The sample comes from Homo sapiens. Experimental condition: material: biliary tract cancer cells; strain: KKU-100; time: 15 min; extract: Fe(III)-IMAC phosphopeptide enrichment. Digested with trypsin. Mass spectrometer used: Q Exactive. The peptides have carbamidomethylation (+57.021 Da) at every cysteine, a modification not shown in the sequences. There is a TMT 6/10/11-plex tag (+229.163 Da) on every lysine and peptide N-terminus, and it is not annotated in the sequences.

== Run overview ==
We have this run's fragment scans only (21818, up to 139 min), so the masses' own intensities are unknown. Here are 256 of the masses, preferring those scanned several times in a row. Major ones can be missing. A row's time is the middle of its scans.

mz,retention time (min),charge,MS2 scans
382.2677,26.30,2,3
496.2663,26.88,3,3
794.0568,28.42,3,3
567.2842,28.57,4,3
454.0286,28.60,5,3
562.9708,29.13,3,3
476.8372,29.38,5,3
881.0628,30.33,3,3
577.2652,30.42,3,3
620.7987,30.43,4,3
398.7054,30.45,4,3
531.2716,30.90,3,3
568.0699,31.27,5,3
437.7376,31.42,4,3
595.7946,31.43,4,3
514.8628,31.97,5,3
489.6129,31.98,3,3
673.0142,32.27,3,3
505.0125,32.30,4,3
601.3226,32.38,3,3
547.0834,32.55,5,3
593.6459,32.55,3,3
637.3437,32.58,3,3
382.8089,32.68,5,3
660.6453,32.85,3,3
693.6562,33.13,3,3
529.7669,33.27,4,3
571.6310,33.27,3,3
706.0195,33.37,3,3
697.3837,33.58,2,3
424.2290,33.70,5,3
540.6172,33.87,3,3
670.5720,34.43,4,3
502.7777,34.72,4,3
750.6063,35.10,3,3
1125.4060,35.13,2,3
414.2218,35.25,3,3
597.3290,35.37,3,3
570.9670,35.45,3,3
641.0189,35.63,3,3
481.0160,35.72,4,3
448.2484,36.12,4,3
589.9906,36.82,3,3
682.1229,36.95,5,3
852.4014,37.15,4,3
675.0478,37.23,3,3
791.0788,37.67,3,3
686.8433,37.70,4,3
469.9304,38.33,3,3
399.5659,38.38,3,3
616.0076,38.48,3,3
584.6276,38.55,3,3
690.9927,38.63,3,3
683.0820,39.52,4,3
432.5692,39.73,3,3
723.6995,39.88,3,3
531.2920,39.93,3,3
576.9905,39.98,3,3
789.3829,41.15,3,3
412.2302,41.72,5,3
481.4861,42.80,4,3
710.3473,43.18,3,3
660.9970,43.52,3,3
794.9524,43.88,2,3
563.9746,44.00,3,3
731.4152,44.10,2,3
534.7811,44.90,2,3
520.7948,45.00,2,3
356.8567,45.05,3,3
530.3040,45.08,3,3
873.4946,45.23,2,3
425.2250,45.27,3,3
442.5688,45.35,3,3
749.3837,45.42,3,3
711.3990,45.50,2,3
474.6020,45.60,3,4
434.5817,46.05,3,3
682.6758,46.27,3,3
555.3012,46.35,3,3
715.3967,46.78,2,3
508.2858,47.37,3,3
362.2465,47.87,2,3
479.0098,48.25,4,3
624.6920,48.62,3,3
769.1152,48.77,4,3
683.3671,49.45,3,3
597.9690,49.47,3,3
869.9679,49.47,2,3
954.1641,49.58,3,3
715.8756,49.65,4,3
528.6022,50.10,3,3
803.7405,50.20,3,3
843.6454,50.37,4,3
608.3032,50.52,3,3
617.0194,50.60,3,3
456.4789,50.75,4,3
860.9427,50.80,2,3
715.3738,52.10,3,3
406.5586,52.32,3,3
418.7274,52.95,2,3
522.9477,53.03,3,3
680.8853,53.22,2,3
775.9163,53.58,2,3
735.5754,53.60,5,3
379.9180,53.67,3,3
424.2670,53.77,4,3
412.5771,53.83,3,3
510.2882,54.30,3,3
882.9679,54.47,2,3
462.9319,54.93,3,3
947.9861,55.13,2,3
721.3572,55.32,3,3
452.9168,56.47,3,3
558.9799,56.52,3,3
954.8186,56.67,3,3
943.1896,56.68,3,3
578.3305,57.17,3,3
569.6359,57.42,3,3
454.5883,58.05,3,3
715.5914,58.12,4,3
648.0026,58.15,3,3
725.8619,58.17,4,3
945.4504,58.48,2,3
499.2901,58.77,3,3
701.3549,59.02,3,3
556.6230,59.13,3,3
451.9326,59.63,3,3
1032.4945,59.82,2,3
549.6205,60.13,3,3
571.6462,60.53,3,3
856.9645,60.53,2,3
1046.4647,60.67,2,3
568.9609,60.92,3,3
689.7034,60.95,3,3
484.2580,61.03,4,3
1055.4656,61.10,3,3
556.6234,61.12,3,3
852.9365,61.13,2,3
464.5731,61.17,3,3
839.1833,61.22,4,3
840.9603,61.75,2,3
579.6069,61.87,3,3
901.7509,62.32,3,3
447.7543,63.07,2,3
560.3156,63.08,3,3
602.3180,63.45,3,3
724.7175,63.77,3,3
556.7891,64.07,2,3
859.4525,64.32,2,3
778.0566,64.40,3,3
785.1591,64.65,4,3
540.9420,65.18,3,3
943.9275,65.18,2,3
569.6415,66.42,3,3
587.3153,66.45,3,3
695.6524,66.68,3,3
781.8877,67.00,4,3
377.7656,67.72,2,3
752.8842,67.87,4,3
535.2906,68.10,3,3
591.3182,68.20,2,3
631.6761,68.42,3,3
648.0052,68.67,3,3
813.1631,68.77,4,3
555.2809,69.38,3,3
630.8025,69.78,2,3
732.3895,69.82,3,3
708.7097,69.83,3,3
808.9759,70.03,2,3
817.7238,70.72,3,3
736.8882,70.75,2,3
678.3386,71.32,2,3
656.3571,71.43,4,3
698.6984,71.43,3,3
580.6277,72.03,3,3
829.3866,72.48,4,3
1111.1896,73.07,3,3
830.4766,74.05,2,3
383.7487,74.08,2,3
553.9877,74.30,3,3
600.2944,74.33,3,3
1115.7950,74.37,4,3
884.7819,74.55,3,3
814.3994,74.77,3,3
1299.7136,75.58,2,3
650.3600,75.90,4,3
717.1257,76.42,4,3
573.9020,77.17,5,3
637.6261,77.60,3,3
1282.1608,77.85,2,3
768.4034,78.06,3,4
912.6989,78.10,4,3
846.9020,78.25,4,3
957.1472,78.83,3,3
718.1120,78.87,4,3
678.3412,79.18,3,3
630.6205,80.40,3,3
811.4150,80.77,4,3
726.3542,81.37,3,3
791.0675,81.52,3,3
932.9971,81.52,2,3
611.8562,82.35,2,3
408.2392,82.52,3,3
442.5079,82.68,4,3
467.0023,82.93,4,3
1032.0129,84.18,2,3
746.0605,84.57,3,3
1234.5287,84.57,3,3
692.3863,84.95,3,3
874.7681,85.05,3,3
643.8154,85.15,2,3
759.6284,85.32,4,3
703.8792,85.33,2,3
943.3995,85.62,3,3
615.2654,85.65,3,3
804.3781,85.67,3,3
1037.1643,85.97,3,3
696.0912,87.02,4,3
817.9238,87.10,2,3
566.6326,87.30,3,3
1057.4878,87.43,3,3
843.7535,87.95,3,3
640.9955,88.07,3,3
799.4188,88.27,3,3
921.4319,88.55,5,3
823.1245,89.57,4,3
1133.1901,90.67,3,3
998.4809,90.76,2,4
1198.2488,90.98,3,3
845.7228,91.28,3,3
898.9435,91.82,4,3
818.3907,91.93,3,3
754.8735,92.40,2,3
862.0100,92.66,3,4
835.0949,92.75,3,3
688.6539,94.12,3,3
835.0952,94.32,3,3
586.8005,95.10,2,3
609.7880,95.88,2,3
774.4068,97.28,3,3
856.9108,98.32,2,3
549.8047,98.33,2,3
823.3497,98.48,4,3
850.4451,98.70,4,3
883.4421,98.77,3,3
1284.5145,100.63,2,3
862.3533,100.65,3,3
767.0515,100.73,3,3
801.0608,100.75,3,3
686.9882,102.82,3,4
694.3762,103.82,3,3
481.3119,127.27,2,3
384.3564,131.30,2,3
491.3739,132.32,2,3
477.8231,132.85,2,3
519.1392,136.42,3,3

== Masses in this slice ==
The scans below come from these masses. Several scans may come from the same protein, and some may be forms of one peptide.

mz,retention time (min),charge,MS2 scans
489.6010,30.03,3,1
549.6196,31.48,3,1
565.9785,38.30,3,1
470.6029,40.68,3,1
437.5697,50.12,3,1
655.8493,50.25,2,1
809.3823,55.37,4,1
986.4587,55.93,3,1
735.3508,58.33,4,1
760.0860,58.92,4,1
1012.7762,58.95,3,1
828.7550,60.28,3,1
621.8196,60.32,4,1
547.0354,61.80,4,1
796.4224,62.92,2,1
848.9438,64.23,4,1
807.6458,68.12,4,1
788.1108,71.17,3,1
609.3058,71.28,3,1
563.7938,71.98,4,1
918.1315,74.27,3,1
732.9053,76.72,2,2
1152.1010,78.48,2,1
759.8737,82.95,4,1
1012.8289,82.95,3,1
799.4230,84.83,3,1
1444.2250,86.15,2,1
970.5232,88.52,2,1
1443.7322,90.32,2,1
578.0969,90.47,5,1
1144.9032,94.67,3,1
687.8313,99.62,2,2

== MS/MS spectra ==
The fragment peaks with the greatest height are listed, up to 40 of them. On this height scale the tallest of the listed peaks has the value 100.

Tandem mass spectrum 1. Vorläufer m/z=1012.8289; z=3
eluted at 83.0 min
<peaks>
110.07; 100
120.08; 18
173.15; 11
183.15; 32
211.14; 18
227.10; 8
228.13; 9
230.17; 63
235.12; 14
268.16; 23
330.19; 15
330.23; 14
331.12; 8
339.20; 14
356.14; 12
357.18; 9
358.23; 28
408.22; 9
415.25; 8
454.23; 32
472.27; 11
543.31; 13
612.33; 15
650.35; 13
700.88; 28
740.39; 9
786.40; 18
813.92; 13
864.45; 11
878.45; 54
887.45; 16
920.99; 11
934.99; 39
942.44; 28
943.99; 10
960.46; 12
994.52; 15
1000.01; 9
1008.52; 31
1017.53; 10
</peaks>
Likeliest peptide: QGGAS(ph)QSDKTPEELFHPLGADSQV - possible; else QGGASQSDKT(ph)PEELFHPLGADSQV - possible; else QGGASQS(ph)DKTPEELFHPLGADSQV - unlikely
Ion assignments for the first candidate:
ion	m/z
y(8)+	786.40
b(1)+	358.23
b(2)+	415.25
b(3)+	472.27
b(4)+	543.31
y(2)-H2O+	228.13
b(5)-H3PO4+	612.33
b(6)-H3PO4+	740.39
b(8)-H3PO4+	942.44
b(9)-H3PO4++	650.35
b(10)-H3PO4++	700.88
b(12)-H3PO4++	813.92
b(13)-H3PO4++	878.45
b(14)-H3PO4++	934.99
b(15)-H3PO4++	1008.52
a(1)+	330.23
internal-PL-CO	183.15
internal-PL	211.14
internal-PE	227.10
internal-HP	235.12
internal-PLG	268.16
internal-QSD	331.12
internal-PLGA	339.20
internal-PEE	356.14
internal-LGAD	357.18
internal-PLGAD	454.23
immonium H	110.07
immonium F	120.08
whole tag	230.17

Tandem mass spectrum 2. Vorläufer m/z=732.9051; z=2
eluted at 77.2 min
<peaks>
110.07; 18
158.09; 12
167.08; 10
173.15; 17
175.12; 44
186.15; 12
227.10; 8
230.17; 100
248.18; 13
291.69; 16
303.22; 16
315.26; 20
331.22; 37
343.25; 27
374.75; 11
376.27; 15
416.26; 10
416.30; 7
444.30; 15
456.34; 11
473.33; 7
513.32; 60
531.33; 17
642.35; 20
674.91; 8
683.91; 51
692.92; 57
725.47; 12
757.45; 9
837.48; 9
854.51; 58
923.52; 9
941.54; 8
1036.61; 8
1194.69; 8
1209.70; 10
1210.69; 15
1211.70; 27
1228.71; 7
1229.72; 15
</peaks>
Likeliest peptide: TIS(ph)PPTLGTLR - confident
Ion assignments:
ion	m/z
y(1)+	175.12
y(7)+	757.45
y(8)+	854.51
b(1)+	331.22
b(2)+	444.30
y(1)-NH3+	158.09
y(8)-NH3+	837.48
y(9)-H3PO4+	923.52
y(10)-H3PO4+	1036.61
b(3)-H3PO4+	513.32
a(1)+	303.22
a(2)+	416.30
precursor-H3PO4++	683.91
whole tag	230.17

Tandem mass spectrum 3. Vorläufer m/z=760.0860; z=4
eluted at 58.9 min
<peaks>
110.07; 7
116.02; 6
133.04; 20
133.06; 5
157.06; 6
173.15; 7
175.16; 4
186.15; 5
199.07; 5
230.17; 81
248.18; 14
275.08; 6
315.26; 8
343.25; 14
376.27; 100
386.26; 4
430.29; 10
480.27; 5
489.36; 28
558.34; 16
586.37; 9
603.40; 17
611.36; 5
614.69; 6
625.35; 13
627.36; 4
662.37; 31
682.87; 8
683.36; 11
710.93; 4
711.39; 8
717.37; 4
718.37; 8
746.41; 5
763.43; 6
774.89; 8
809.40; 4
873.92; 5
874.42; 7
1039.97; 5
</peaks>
Likeliest peptide: LSQCSSKDS(ph)DSEES(ph)DCNIK as its M+1 isotope - possible; else LSQCSSKDS(ph)DS(ph)EESDCNIK as its M+1 isotope - unlikely
Ion assignments for the first candidate:
ion	m/z
y(1)+	376.27
y(2)+	489.36
y(3)+	603.40
y(4)+	763.43
b(1)+	343.25
b(2)+	430.29
b(3)+	558.34
b(4)+	718.37
b(7)++	625.35
b(8)++	682.87
y(3)-NH3+	586.37
y(4)-NH3+	746.41
b(6)-H2O+	874.42
b(9)-H3PO4++	717.37
b(10)-H3PO4++	774.89
a(1)+	315.26
internal-CN	275.08
immonium C(cam)	133.04
whole tag	230.17
b(8)++ isotope	683.36

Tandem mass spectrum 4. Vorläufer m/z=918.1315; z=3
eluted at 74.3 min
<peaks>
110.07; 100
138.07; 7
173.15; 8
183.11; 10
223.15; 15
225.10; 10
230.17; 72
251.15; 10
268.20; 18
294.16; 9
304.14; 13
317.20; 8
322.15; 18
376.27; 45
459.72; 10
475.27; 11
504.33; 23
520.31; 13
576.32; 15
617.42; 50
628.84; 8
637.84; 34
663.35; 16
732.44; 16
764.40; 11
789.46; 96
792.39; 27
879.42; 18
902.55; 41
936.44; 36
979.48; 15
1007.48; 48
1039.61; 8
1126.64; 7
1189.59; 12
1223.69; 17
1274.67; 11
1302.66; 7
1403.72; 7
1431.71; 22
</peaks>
Likeliest peptide: SGTTSESGALS(ph)LEPSHIGDLQK - confident
Ion assignments:
ion	m/z
y(1)+	376.27
y(2)+	504.33
y(3)+	617.42
y(4)+	732.44
y(5)+	789.46
y(6)+	902.55
y(7)+	1039.61
y(7)++	520.31
y(8)+	1126.64
y(9)+	1223.69
b(1)+	317.20
b(3)+	475.27
b(4)+	576.32
b(5)+	663.35
b(6)+	792.39
b(7)+	879.42
b(8)+	936.44
b(9)+	1007.48
b(11)-H3PO4+	1189.59
b(12)-H3PO4+	1302.66
b(13)-H3PO4+	1431.71
a(6)+	764.40
a(9)+	979.48
internal-HI-CO	223.15
internal-SH	225.10
internal-HI	251.15
internal-PSH-H2O	304.14
internal-PSH	322.15
immonium H	110.07
whole tag	230.17

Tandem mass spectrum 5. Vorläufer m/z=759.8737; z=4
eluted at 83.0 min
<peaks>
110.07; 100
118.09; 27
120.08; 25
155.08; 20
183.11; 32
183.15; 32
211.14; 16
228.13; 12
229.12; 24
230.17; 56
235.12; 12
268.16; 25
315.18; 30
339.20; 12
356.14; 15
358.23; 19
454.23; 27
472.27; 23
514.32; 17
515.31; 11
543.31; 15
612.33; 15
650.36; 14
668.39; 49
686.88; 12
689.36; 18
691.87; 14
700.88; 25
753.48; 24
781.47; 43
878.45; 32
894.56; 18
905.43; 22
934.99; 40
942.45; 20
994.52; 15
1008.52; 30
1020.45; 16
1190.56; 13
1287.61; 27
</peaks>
Likeliest peptide: QGGAS(ph)QSDKTPEELFHPLGADSQV - likely; else QGGASQS(ph)DKTPEELFHPLGADSQV - unlikely
Ion assignments for the first candidate:
ion	m/z
y(1)+	118.09
b(1)+	358.23
b(3)+	472.27
b(4)+	543.31
y(2)-H2O+	228.13
y(2)-NH3+	229.12
b(5)-H3PO4+	612.33
b(8)-H3PO4+	942.45
b(9)-H3PO4++	650.36
b(10)-H3PO4++	700.88
b(13)-H3PO4++	878.45
b(14)-H3PO4++	934.99
b(15)-H3PO4++	1008.52
a(4)+	515.31
internal-PL-CO	183.15
internal-PL	211.14
internal-HP	235.12
internal-PLG	268.16
internal-PLGA	339.20
internal-PEE	356.14
internal-PLGAD	454.23
immonium H	110.07
immonium F	120.08
whole tag	230.17

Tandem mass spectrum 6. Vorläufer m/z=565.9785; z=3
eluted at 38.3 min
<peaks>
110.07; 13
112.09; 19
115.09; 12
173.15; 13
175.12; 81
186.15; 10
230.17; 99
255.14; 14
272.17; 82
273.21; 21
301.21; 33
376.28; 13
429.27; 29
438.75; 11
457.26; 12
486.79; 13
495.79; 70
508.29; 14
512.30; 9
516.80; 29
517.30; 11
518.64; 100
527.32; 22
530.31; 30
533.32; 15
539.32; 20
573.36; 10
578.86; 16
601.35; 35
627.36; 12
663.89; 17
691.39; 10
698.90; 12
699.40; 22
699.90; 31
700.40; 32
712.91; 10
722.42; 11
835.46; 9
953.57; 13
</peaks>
Likeliest peptide: AQTAPTKTS(ph)PR - probable
Ion assignments:
ion	m/z
y(1)+	175.12
y(2)+	272.17
b(1)+	301.21
b(2)+	429.27
b(3)+	530.31
b(4)+	601.35
b(7)++	578.86
y(2)-NH3+	255.14
b(3)-H2O+	512.30
b(9)-H3PO4++	663.89
a(1)+	273.21
a(4)+	573.36
precursor-H3PO4+++	533.32
immonium R-NH3	112.09
whole tag	230.17

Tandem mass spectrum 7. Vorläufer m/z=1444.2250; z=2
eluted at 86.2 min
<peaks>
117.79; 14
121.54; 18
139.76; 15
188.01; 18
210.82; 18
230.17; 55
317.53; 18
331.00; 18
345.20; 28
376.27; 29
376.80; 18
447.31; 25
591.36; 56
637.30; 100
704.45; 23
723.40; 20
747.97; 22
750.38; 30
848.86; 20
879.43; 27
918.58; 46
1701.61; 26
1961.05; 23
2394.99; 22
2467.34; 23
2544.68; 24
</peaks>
Likeliest peptide: DYEIES(ph)QNPLASPTN(deam)TLLGSAK - possible; else DYEIESQNPLAS(ph)PTNTLLGSAK as its M+1 isotope - unlikely; else DYEIES(ph)QNPLASPTNTLLGSAK as its M+1 isotope - unlikely
Ion assignments for the first candidate:
ion	m/z
y(1)+	376.27
y(2)+	447.31
y(4)+	591.36
y(5)+	704.45
y(7)+	918.58
b(1)+	345.20
b(3)+	637.30
b(4)+	750.38
b(5)+	879.43
whole tag	230.17

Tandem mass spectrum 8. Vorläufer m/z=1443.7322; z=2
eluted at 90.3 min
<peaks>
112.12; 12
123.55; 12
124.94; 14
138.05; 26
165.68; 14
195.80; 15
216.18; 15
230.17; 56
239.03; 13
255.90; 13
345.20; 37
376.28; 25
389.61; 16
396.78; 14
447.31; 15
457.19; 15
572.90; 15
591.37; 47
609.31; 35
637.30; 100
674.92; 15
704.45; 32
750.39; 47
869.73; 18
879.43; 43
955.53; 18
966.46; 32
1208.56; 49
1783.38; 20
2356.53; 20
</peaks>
Likeliest peptide: DYEIESQNPLAS(ph)PTNTLLGSAK - possible; else DYEIESQNPLASPTNT(ph)LLGSAK - unlikely; else DYEIESQNPLASPT(ph)NTLLGSAK - unlikely
Ion assignments for the first candidate:
ion	m/z
y(1)+	376.28
y(2)+	447.31
y(4)+	591.37
y(5)+	704.45
b(1)+	345.20
b(3)+	637.30
b(4)+	750.39
b(5)+	879.43
b(6)+	966.46
b(8)+	1208.56
y(17)-H3PO4++	955.53
a(3)+	609.31
whole tag	230.17

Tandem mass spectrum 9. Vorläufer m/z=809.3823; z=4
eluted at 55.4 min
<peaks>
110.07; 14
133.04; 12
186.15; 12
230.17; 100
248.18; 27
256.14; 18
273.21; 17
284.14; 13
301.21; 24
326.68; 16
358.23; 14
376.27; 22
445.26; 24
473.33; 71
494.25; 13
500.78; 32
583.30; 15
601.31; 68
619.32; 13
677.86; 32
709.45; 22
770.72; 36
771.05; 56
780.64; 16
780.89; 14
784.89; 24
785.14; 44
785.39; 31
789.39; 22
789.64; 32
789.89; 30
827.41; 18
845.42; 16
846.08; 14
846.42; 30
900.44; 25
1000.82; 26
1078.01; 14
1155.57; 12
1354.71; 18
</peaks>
Likeliest peptide: AGSSS(ph)PEPWARPSCTPQEGGCPRPK - possible; else AGSS(ph)SPEPWARPSCTPQEGGCPRPK - unlikely; else AGSSSPEPWARPSCT(ph)PQEGGCPRPK - unlikely; else AGSSSPEPWARPS(ph)CTPQEGGCPRPK - unlikely
Ion assignments for the first candidate:
ion	m/z
y(1)+	376.27
y(2)+	473.33
y(7)++	500.78
y(10)+	1354.71
y(10)++	677.86
y(14)++	900.44
y(18)++	1155.57
y(18)+++	770.72
y(20)+++	846.08
b(1)+	301.21
b(2)+	358.23
b(3)+	445.26
y(4)-NH3+	709.45
b(5)-H3PO4+	601.31
b(7)-H3PO4+	827.41
a(1)+	273.21
precursor-H3PO4++++	784.89
internal-PW-CO	256.14
internal-PW	284.14
immonium C(cam)	133.04
whole tag	230.17
y(18)+++ isotope	771.05
precursor-H3PO4++++ isotope	785.14
precursor-H3PO4++++ 2nd isotope	785.39
y(20)+++ isotope	846.42

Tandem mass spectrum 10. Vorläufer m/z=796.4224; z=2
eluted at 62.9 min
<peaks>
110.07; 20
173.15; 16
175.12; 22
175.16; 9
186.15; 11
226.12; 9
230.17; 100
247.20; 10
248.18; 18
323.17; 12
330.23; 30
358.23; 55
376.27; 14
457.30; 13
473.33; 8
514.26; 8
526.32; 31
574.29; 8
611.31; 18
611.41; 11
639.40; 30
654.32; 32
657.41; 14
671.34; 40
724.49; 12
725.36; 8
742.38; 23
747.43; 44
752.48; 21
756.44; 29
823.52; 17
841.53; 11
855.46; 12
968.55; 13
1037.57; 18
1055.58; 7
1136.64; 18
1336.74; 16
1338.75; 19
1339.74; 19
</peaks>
Likeliest peptide: QVS(ph)LIAPPQSSR - confident
Ion assignments:
ion	m/z
y(1)+	175.12
y(5)+	574.29
y(6)+	671.34
y(7)+	742.38
y(8)+	855.46
y(9)+	968.55
b(1)+	358.23
b(2)+	457.30
y(6)-NH3+	654.32
y(7)-NH3+	725.36
y(10)-H3PO4+	1037.57
y(11)-H3PO4+	1136.64
b(3)-H3PO4+	526.32
b(4)-H3PO4+	639.40
b(5)-H3PO4+	752.48
b(6)-H3PO4+	823.52
a(1)+	330.23
precursor-H3PO4++	747.43
internal-PQ	226.12
internal-PPQ	323.17
whole tag	230.17

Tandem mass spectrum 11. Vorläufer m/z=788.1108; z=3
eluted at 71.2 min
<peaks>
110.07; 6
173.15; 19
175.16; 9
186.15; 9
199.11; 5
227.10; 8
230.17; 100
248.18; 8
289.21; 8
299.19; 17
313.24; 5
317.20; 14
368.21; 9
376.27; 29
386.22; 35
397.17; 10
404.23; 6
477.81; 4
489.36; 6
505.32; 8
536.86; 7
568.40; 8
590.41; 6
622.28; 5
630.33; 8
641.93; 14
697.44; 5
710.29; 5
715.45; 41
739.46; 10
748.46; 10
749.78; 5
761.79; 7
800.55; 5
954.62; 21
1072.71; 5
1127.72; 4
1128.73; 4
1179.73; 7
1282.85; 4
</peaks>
Likeliest peptide: SS(ph)PEIQEPIKPLEK - probable; else S(ph)SPEIQEPIKPLEK - unlikely
Ion assignments for the first candidate:
ion	m/z
y(1)+	376.27
y(2)+	505.32
y(4)+	715.45
y(5)+	1072.71
y(5)++	536.86
y(7)+	1282.85
y(7)++	641.93
b(1)+	317.20
b(4)+	710.29
y(4)-H2O+	697.44
b(2)-H3PO4+	386.22
a(1)+	289.21
internal-PIK	568.40
whole tag	230.17

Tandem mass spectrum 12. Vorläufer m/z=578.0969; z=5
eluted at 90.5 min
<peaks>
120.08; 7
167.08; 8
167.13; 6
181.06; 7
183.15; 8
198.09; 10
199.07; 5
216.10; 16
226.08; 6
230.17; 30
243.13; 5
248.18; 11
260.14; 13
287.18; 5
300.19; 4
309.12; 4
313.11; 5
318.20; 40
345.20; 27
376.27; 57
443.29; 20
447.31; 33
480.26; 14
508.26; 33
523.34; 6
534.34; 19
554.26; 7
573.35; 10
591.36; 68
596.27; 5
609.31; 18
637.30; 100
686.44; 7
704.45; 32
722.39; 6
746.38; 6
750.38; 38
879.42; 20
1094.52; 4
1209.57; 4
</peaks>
Likeliest peptide: DYEIESQNPLAS(ph)PTNTLLGSAK - likely; else DYEIESQNPLASPTNT(ph)LLGSAK - unlikely; else DYEIESQNPLASPT(ph)NTLLGSAK - unlikely; else DYEIES(ph)QNPLASPTNTLLGSAK - unlikely
Ion assignments for the first candidate:
ion	m/z
y(1)+	376.27
y(2)+	447.31
y(3)+	534.34
y(4)+	591.36
y(5)+	704.45
b(1)+	345.20
b(2)+	508.26
b(3)+	637.30
b(4)+	750.38
b(5)+	879.42
b(7)+	1094.52
y(4)-H2O+	573.35
y(4)-H2O++	287.18
y(5)-H2O+	686.44
a(2)+	480.26
a(3)+	609.31
a(4)+	722.39
internal-SQ-H2O	198.09
internal-SQ	216.10
internal-EI	243.13
whole tag	230.17

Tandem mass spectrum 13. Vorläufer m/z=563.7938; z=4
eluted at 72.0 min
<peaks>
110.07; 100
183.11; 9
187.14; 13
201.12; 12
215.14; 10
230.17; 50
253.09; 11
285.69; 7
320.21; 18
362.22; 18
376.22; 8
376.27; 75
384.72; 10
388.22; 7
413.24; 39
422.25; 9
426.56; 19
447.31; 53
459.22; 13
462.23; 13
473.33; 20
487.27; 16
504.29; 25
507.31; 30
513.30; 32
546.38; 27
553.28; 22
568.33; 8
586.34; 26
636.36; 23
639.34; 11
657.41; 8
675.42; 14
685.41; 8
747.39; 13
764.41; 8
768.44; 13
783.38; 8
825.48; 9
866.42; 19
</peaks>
Likeliest peptide: LRGT(ph)ADVTHDLQEMK - confident
Ion assignments:
ion	m/z
y(1)+	376.27
y(2)+	507.31
y(3)+	636.36
y(4)+	764.41
b(6)++	462.23
b(10)+++	459.22
y(4)-NH3+	747.39
b(4)-H3PO4++	320.21
b(6)-H3PO4+	825.48
b(6)-H3PO4++	413.24
b(8)-H3PO4++	513.30
b(8)-H2O++	553.28
b(10)-H3PO4++	639.34
internal-VT-H2O	183.11
internal-VT	201.12
internal-HD	253.09
immonium H	110.07
whole tag	230.17

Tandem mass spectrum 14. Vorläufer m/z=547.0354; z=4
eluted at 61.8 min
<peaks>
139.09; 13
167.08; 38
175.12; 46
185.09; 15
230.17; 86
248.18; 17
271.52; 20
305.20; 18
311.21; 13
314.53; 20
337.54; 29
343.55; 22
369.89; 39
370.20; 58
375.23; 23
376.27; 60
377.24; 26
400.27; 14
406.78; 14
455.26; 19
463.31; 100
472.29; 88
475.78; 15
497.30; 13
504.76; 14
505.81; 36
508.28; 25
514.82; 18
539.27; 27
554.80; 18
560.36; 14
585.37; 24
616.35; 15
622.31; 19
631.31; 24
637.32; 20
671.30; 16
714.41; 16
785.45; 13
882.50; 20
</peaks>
Likeliest peptide: KRS(ph)ES(ph)PPAELPSLR - confident
Ion assignments:
ion	m/z
y(1)+	175.12
y(3)+	375.23
y(4)+	472.29
y(5)+	585.37
y(6)+	714.41
y(7)+	785.45
y(8)+	882.50
y(4)-NH3+	455.26
b(3)-H3PO4++	406.78
b(5)-H3PO4++	554.80
internal-PPAEL	508.28
whole tag	230.17

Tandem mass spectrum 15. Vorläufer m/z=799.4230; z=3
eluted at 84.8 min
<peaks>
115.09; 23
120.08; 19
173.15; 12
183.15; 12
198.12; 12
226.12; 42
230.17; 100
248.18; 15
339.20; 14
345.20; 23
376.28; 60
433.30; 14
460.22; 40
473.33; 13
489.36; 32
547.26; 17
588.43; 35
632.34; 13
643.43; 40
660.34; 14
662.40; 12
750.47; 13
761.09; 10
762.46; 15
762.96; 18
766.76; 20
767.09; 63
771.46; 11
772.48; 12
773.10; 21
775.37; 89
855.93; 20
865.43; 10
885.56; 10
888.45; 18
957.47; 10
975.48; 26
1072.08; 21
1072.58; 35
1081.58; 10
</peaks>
Likeliest peptide: DDSLDLSPQGRLS(ph)DVLK - confident
Ion assignments:
ion	m/z
y(1)+	376.28
y(2)+	489.36
y(3)+	588.43
b(1)+	345.20
b(2)+	460.22
b(3)+	547.26
b(4)+	660.34
b(5)+	775.37
b(6)+	888.45
b(7)+	975.48
y(5)-H3PO4+	772.48
y(6)-H3PO4+	885.56
y(10)-H3PO4++	662.40
y(12)-H3PO4++	762.46
b(7)-H2O+	957.47
b(14)-H3PO4++	855.93
a(4)+	632.34
precursor-H3PO4+++	766.76
internal-PQ-CO	198.12
internal-PQ	226.12
whole tag	230.17
y(12)-H3PO4++ isotope	762.96

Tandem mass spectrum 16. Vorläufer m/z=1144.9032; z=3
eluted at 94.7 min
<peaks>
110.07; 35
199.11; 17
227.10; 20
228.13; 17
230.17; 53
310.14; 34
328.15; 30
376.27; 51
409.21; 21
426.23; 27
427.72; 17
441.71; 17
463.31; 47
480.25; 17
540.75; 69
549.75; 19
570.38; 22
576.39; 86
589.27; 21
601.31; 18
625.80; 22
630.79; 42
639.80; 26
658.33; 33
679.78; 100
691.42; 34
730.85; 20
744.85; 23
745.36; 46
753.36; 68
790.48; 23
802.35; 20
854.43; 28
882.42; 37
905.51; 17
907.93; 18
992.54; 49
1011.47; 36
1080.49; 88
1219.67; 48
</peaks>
Likeliest peptide: ENQGSHES(ph)PTLNPETVAINLSDVDLSK - probable
Ion assignments:
ion	m/z
y(1)+	376.27
y(2)+	463.31
y(3)+	576.39
y(4)+	691.42
y(5)+	790.48
y(6)+	905.51
y(7)+	992.54
y(9)+	1219.67
b(3)+	601.31
b(4)+	658.33
b(5)+	745.36
b(6)+	882.42
b(6)++	441.71
b(7)+	1011.47
b(12)++	802.35
b(8)-H3PO4+	1080.49
b(8)-H3PO4++	540.75
b(9)-H3PO4++	589.27
b(10)-H3PO4++	639.80
b(10)-H2O++	679.78
b(12)-H3PO4++	753.36
a(6)+	854.43
internal-PT	199.11
internal-PE	227.10
internal-LN	228.13
internal-PET-H2O	310.14
internal-PET	328.15
internal-PTLN	426.23
immonium H	110.07
whole tag	230.17

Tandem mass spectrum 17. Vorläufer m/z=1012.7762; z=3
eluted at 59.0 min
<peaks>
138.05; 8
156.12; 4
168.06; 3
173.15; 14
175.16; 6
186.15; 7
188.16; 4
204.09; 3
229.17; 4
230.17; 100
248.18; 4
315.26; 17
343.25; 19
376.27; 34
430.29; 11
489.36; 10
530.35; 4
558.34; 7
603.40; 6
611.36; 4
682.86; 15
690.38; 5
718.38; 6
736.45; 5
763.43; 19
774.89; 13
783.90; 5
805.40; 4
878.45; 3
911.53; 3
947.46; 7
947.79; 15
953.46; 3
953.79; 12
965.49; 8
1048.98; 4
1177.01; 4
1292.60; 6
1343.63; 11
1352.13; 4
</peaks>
Likeliest peptide: LSQCSSKDS(ph)DS(ph)EESDCNIK - probable; else LSQCSSKDS(ph)DSEES(ph)DCNIK - unlikely
Ion assignments for the first candidate:
ion	m/z
y(1)+	376.27
y(2)+	489.36
y(3)+	603.40
y(4)+	763.43
y(5)+	878.45
y(6)+	965.49
b(1)+	343.25
b(2)+	430.29
b(3)+	558.34
b(4)+	718.38
b(5)+	805.40
b(8)++	682.86
y(9)-H3PO4+	1292.60
b(10)-H3PO4++	774.89
a(1)+	315.26
a(3)+	530.35
a(4)+	690.38
whole tag	230.17

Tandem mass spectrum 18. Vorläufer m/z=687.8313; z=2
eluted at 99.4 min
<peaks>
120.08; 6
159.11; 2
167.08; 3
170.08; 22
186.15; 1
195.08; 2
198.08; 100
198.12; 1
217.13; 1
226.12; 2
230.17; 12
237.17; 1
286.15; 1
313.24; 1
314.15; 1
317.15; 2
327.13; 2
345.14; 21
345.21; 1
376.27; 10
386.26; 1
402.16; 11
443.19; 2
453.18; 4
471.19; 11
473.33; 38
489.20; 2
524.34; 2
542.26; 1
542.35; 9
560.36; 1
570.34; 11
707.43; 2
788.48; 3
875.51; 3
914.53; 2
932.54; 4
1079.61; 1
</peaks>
Likeliest peptide: S(ph)PGPSS(ph)PK - possible; else S(ph)PGPS(ph)SPK - unlikely; else SPGPS(ph)S(ph)PK - unlikely
Ion assignments for the first candidate:
ion	m/z
y(1)+	376.27
y(2)+	473.33
y(3)-H3PO4+	542.35
whole tag	230.17

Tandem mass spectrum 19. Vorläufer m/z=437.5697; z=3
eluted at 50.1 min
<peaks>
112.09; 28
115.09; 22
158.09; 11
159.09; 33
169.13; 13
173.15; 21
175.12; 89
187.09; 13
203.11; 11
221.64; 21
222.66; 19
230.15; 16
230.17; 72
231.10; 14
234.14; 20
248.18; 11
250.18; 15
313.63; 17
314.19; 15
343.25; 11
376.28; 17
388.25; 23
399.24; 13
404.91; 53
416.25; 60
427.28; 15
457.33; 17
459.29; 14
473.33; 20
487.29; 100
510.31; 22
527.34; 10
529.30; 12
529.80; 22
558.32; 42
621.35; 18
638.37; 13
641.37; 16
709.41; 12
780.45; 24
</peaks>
Likeliest peptide: WAAQT(ph)IRR - confident
Ion assignments:
ion	m/z
y(1)+	175.12
y(3)++	222.66
b(1)+	416.25
b(2)+	487.29
b(3)+	558.32
y(1)-NH3+	158.09
y(2)-NH3+	314.19
y(3)-NH3+	427.28
y(4)-H3PO4+	527.34
y(7)-H3PO4++	399.24
a(1)+	388.25
a(2)+	459.29
precursor-H3PO4+++	404.91
immonium R-NH3	112.09
immonium W	159.09
whole tag	230.17

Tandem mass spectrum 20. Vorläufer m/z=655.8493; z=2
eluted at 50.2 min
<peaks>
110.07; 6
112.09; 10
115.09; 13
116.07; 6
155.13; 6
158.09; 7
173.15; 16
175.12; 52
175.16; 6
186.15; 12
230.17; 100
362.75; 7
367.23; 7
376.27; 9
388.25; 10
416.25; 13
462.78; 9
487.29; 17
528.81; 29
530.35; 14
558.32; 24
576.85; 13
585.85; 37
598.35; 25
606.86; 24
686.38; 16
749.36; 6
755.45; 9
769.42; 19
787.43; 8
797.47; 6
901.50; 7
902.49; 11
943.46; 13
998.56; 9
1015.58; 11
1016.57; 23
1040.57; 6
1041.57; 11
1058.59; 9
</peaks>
The same neutral mass as scan 19, in a different charge state and at about the same time. Recurring here: that scan's b(1)+, b(2)+, b(3)+ and y(1)+.
Likeliest peptide: WAAQT(ph)IRR - confident
Ion assignments:
ion	m/z
y(1)+	175.12
b(1)+	416.25
b(2)+	487.29
b(3)+	558.32
b(4)+	686.38
y(1)-NH3+	158.09
y(7)-H3PO4+	797.47
b(5)-H3PO4+	769.42
a(1)+	388.25
precursor-H3PO4++	606.86
immonium R-NH3	112.09
whole tag	230.17

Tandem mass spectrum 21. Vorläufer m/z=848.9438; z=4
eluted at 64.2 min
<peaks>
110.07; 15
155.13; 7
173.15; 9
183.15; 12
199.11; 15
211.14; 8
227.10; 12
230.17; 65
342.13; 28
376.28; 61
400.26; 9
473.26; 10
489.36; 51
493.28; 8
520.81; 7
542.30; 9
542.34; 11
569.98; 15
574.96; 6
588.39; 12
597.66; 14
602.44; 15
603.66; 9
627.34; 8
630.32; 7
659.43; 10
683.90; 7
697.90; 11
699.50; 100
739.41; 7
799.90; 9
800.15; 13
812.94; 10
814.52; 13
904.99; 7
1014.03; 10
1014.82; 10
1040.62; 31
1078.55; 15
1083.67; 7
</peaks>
Likeliest peptide: RKVS(ph)GDSSHTETTAEEVPEDPLLK - probable
Ion assignments:
ion	m/z
y(1)+	376.28
y(2)+	489.36
y(3)+	602.44
y(4)+	699.50
y(5)+	814.52
y(7)+	1040.62
y(7)++	520.81
b(11)+++	574.96
b(6)-H3PO4+	1083.67
b(6)-H3PO4++	542.34
b(9)-H3PO4++	697.90
b(11)-H3PO4++	812.94
b(15)-H3PO4++	1014.03
b(16)-H3PO4++	1078.55
internal-PL-CO	183.15
internal-PE-CO	199.11
internal-PL	211.14
internal-PE	227.10
internal-PED	342.13
immonium H	110.07
whole tag	230.17

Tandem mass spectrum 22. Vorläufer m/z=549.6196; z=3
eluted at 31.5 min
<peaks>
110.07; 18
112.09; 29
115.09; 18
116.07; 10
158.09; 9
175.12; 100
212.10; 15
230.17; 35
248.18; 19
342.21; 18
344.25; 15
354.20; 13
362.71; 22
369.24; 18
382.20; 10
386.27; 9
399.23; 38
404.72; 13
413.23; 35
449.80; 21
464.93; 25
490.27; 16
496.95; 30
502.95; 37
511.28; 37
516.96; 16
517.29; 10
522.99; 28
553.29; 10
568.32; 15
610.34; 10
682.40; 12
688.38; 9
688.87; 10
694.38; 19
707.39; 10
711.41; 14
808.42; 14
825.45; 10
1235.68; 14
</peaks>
Likeliest peptide: RPNNNPGGS(ph)LRR - confident
Ion assignments:
ion	m/z
y(1)+	175.12
b(1)+	386.27
b(4)+	711.41
b(5)+	825.45
b(5)++	413.23
b(7)++	490.27
y(1)-NH3+	158.09
y(7)-H3PO4++	362.71
b(4)-NH3+	694.38
b(5)-NH3+	808.42
b(5)-NH3++	404.72
b(9)-H3PO4++	553.29
precursor-H3PO4+++	516.96
internal-PGG	212.10
immonium R-NH3	112.09
whole tag	230.17

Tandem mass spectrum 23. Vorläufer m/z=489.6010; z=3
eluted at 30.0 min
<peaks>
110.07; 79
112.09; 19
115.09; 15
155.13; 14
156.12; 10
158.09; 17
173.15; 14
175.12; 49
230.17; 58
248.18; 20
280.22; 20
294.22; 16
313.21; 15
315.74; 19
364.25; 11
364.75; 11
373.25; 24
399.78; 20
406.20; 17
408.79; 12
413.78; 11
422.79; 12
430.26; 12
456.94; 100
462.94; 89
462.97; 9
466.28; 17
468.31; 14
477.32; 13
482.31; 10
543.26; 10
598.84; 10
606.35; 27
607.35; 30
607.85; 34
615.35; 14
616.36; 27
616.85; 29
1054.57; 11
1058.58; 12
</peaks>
Likeliest peptide: KAS(ph)VHSSGR - probable
Ion assignments:
ion	m/z
y(1)+	175.12
y(4)+	406.20
y(5)+	543.26
b(1)++	294.22
y(1)-NH3+	158.09
b(3)-H3PO4++	364.25
b(4)-H3PO4++	413.78
b(5)-H3PO4++	482.31
precursor-H3PO4+++	456.94
immonium H	110.07
immonium R-NH3	112.09
whole tag	230.17

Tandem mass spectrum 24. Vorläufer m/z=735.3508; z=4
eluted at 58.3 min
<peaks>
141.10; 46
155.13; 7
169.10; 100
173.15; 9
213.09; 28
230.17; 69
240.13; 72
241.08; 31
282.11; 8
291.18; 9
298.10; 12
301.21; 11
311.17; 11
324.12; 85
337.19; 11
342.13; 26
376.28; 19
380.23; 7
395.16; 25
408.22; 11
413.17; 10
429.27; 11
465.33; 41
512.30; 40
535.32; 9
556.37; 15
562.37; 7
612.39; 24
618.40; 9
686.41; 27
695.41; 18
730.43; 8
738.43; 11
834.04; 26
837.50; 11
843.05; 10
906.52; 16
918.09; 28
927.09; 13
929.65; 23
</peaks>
Likeliest peptide: unidentified

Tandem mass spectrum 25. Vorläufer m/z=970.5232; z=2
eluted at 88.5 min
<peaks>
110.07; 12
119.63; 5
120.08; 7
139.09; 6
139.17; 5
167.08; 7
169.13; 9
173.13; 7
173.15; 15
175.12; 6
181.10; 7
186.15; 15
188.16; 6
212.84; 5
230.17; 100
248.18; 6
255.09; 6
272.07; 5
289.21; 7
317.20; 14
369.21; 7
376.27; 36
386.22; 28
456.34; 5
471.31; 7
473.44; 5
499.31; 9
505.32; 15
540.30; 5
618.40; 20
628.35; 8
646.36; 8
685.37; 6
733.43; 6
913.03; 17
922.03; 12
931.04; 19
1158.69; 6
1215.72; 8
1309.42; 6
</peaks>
Likeliest peptide: SS(ph)LEGPTILDIEK - probable; else SSLEGPT(ph)ILDIEK - unlikely
Ion assignments for the first candidate:
ion	m/z
y(1)+	376.27
y(2)+	505.32
y(3)+	618.40
y(4)+	733.43
b(1)+	317.20
b(2)-H3PO4+	386.22
b(3)-H3PO4+	499.31
b(4)-H3PO4+	628.35
b(5)-H3PO4+	685.37
a(1)+	289.21
internal-GPTI	369.21
internal-PTILD	540.30
whole tag	230.17

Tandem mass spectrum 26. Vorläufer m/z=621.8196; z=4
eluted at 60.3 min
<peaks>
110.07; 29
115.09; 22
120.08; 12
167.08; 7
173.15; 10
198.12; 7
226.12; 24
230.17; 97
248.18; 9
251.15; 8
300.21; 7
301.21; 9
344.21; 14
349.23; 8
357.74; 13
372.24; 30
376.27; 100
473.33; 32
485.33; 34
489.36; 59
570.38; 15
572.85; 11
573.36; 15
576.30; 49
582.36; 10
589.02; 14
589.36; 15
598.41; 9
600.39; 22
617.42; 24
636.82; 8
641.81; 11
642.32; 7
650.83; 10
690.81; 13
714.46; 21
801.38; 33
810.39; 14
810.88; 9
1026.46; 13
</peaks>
Likeliest peptide: NYS(ph)PRPESGTVSDAPQLK - probable
Ion assignments:
ion	m/z
y(1)+	376.27
y(2)+	489.36
y(3)+	617.42
y(4)++	357.74
b(1)+	344.21
y(3)-NH3+	600.39
y(4)-NH3++	349.23
b(3)-H3PO4+	576.30
b(10)-H3PO4++	650.83
b(10)-H2O++	690.81
whole tag	230.17

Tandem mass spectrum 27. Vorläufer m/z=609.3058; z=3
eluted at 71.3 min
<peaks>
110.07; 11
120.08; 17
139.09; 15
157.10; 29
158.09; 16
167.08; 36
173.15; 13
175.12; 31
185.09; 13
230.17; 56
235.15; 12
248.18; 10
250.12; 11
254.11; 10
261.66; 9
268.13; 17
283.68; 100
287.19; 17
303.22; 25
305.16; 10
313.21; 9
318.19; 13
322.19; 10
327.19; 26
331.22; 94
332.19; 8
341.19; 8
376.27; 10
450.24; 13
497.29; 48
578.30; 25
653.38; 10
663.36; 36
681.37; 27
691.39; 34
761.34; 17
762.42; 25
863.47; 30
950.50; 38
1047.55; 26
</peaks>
Likeliest peptide: TPS(ph)PSPSTALQQFR - probable
Ion assignments:
ion	m/z
y(1)+	175.12
y(2)+	322.19
y(3)+	450.24
y(4)+	578.30
y(5)+	691.39
y(6)+	762.42
y(7)+	863.47
y(8)+	950.50
y(9)+	1047.55
b(1)+	331.22
y(1)-NH3+	158.09
y(2)-NH3+	305.16
b(3)-H3PO4+	497.29
b(5)-H3PO4+	681.37
b(5)-H2O+	761.34
a(1)+	303.22
internal-PS-CO	157.10
internal-PS-H2O	167.08
internal-PS	185.09
immonium F	120.08
whole tag	230.17

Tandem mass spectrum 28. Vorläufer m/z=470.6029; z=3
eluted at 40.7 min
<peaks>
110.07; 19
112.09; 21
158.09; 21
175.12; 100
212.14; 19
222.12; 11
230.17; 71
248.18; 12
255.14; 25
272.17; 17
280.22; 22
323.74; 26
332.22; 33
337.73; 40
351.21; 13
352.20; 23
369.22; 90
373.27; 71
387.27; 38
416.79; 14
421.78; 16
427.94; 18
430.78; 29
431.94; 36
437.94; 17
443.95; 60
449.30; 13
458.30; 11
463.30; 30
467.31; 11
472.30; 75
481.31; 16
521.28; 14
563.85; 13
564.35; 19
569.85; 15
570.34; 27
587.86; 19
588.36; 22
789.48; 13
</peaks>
Likeliest peptide: KSVST(ph)PPR - possible; else VKSST(ph)PPR - unlikely; else KSVS(ph)TPPR - unlikely
Ion assignments for the first candidate:
ion	m/z
y(1)+	175.12
y(2)+	272.17
y(3)+	369.22
b(2)++	337.73
b(3)++	387.27
b(4)++	430.78
y(1)-NH3+	158.09
y(2)-NH3+	255.14
y(3)-H2O+	351.21
y(3)-NH3+	352.20
b(4)-H2O++	421.78
b(5)-H3PO4++	472.30
precursor-H3PO4+++	437.94
immonium R-NH3	112.09
whole tag	230.17

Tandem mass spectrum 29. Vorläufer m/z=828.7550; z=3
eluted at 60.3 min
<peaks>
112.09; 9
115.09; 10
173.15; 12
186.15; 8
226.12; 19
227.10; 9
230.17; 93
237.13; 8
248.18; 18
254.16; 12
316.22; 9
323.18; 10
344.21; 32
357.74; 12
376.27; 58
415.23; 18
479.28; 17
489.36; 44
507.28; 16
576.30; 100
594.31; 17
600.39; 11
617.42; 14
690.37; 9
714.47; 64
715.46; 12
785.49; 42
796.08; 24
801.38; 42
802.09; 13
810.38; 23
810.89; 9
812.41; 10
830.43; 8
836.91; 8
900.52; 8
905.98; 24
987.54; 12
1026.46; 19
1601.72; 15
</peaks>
Likeliest peptide: NYS(ph)PRPESGTVSDAPQLK - possible; else NYSPRPESGTVS(ph)DAPQLK - unlikely; else NYSPRPES(ph)GTVSDAPQLK - unlikely; else NYSPRPESGT(ph)VSDAPQLK - unlikely
Ion assignments for the first candidate:
ion	m/z
y(1)+	376.27
y(2)+	489.36
y(3)+	617.42
y(4)+	714.47
y(4)++	357.74
b(1)+	344.21
b(2)+	507.28
y(3)-NH3+	600.39
b(3)-H3PO4+	576.30
b(5)-H3PO4++	415.23
b(14)-H3PO4++	836.91
a(1)+	316.22
a(2)+	479.28
internal-PQ	226.12
internal-PE	227.10
internal-PR	254.16
immonium R-NH3	112.09
whole tag	230.17

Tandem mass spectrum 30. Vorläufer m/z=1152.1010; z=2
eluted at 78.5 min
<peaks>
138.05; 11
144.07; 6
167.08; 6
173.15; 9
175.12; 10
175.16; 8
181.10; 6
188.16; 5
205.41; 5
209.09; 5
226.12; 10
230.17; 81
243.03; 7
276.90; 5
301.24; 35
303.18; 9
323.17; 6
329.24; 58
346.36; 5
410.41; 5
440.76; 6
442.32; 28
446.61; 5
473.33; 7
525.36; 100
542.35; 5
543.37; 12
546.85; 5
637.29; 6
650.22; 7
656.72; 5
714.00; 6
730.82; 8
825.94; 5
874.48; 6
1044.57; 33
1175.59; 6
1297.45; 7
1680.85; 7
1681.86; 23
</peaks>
Likeliest peptide: VLT(ph)PPQAAGDGILATTANQR - probable
Ion assignments:
ion	m/z
y(1)+	175.12
y(2)+	303.18
y(8)+	874.48
y(10)+	1044.57
y(17)+	1680.85
b(1)+	329.24
b(2)+	442.32
b(3)-H3PO4+	525.36
a(1)+	301.24
internal-PQ	226.12
internal-PPQ	323.17
whole tag	230.17

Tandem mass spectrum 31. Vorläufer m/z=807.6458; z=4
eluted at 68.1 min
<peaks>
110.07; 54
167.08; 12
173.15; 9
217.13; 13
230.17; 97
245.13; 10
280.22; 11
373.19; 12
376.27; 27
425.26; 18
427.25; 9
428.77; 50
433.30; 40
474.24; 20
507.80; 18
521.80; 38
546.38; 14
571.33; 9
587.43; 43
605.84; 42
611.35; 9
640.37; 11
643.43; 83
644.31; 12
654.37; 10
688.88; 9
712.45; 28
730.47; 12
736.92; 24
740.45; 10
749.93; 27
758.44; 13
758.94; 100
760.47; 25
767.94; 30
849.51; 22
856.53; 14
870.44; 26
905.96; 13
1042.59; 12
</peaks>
Likeliest peptide: KPGDGEVS(ph)PSTEDAPFQHS(ph)PLGK - confident
Ion assignments:
ion	m/z
y(1)+	376.27
y(2)+	433.30
y(3)+	546.38
y(4)+	643.43
b(1)+	587.43
b(4)+	856.53
b(4)++	428.77
b(6)+	1042.59
b(6)++	521.80
b(7)++	571.33
y(5)-H3PO4+	712.45
y(6)-H3PO4+	849.51
y(6)-H3PO4++	425.26
y(9)-H3PO4++	611.35
b(8)-H3PO4++	605.84
b(9)-H3PO4++	654.37
b(13)-H3PO4++	870.44
b(14)-H3PO4++	905.96
internal-PF-CO	217.13
internal-PF	245.13
internal-PFQ	373.19
immonium H	110.07
whole tag	230.17

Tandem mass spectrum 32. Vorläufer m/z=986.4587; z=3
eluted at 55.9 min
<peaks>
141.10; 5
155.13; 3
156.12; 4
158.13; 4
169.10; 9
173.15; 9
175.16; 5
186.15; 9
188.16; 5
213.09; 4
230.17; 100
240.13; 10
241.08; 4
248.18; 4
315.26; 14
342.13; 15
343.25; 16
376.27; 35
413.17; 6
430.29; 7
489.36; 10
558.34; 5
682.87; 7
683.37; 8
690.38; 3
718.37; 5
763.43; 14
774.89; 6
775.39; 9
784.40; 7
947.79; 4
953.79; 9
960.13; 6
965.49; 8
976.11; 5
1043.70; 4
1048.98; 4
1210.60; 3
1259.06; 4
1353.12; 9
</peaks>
Likeliest peptide: LSQCSSKDS(ph)DSEESDCNIK as its M+1 isotope - likely; else LSQCSSKDSDS(ph)EESDCNIK as its M+1 isotope - unlikely; else LSQCS(ph)SKDSDSEESDCNIK as its M+1 isotope - unlikely; else LSQCSS(ph)KDSDSEESDCNIK as its M+1 isotope - unlikely
Ion assignments for the first candidate:
ion	m/z
y(1)+	376.27
y(2)+	489.36
y(4)+	763.43
y(6)+	965.49
b(1)+	343.25
b(2)+	430.29
b(3)+	558.34
b(4)+	718.37
b(8)++	682.87
b(10)-H3PO4++	774.89
a(1)+	315.26
a(4)+	690.38
whole tag	230.17
b(8)++ isotope	683.37
b(10)-H3PO4++ isotope	775.39

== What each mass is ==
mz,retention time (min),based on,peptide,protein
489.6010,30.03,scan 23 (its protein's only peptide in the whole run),KAS(ph)VHSSGR,SUPT16H (rests on one peptide)
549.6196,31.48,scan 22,RPNNNPGGS(ph)LRR,TRIP12
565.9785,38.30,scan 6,AQTAPTKTS(ph)PR,TRIP12
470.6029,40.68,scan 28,KSVST(ph)PPR (uncertain),"EXO1, if the peptide is right"
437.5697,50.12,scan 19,WAAQT(ph)IRR,MYO1C
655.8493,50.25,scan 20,WAAQT(ph)IRR,MYO1C
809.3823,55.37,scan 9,AGSSS(ph)PEPWARPSCTPQEGGCPRPK (site uncertain),MYPOP
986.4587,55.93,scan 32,LSQCSSKDS(ph)DSEESDCNIK as its M+1 isotope (site uncertain),EXO1
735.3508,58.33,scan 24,unknown,-
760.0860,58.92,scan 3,LSQCSSKDS(ph)DSEES(ph)DCNIK as its M+1 isotope (site uncertain),EXO1
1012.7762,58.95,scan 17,LSQCSSKDS(ph)DS(ph)EESDCNIK (site uncertain),EXO1
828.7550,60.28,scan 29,NYS(ph)PRPESGTVSDAPQLK (site uncertain),EXO1
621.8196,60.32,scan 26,NYS(ph)PRPESGTVSDAPQLK,EXO1
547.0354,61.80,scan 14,KRS(ph)ES(ph)PPAELPSLR,TRIP12
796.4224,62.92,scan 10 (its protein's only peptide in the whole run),QVS(ph)LIAPPQSSR,ZFP64 (or a close relative) (rests on one peptide)
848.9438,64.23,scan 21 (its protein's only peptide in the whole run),RKVS(ph)GDSSHTETTAEEVPEDPLLK,BCOR (rests on one peptide)
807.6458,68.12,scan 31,KPGDGEVS(ph)PSTEDAPFQHS(ph)PLGK,MCM3AP
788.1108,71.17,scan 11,SS(ph)PEIQEPIKPLEK (site uncertain),RELCH
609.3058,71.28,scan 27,TPS(ph)PSPSTALQQFR,EXO1
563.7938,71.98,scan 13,LRGT(ph)ADVTHDLQEMK,SLC2A1
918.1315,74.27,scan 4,SGTTSESGALS(ph)LEPSHIGDLQK,NUFIP2
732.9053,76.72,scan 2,TIS(ph)PPTLGTLR,EXO1
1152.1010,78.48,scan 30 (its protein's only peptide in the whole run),VLT(ph)PPQAAGDGILATTANQR,PHF12 (rests on one peptide)
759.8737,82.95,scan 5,QGGAS(ph)QSDKTPEELFHPLGADSQV (site uncertain),SLC2A1
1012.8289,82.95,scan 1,QGGAS(ph)QSDKTPEELFHPLGADSQV (site uncertain),SLC2A1
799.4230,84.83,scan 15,DDSLDLSPQGRLS(ph)DVLK,TRIP12
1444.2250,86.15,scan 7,DYEIES(ph)QNPLASPTN(deam)TLLGSAK (only a guess),"NUFIP2, if the peptide is right"
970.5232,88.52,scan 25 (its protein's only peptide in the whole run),SS(ph)LEGPTILDIEK (site uncertain),CYFIP1 (rests on one peptide)
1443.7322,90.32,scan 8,DYEIESQNPLAS(ph)PTNTLLGSAK (site uncertain),NUFIP2
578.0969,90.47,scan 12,DYEIESQNPLAS(ph)PTNTLLGSAK (site uncertain),NUFIP2
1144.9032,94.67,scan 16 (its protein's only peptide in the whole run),ENQGSHES(ph)PTLNPETVAINLSDVDLSK,FAS (rests on one peptide)
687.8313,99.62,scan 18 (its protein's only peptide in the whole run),S(ph)PGPSS(ph)PK (site uncertain),LIMK2 (rests on one peptide)

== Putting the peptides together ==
- Scans 1, 5 and 13: 2 peptides of Solute carrier family 2, facilitated glucose transporter member 1 (SLC2A1, P11166). These scans cover residues 231-245 and 469-492 of its 492 residues.
- Scans 2, 3, 17, 26, 27, 29 and 32: 4 peptides of Exonuclease 1 (EXO1, Q9UQ84). These scans cover residues 374-391, 596-606, 621-634 and 692-710 of its 846 residues. Scan 28 may belong here too.
- Scans 4, 8 and 12: 2 peptides of FMR1-interacting protein NUFIP2 (NUFIP2, Q7Z417). These scans cover residues 582-603 and 618-639 of its 695 residues. Scan 7 may belong here too.
- Scans 6, 14, 15 and 22: 4 peptides of E3 ubiquitin-protein ligase TRIP12 (TRIP12, Q14669). These scans cover residues 4-15, 308-321, 985-1001 and 1419-1429 of its 1992 residues.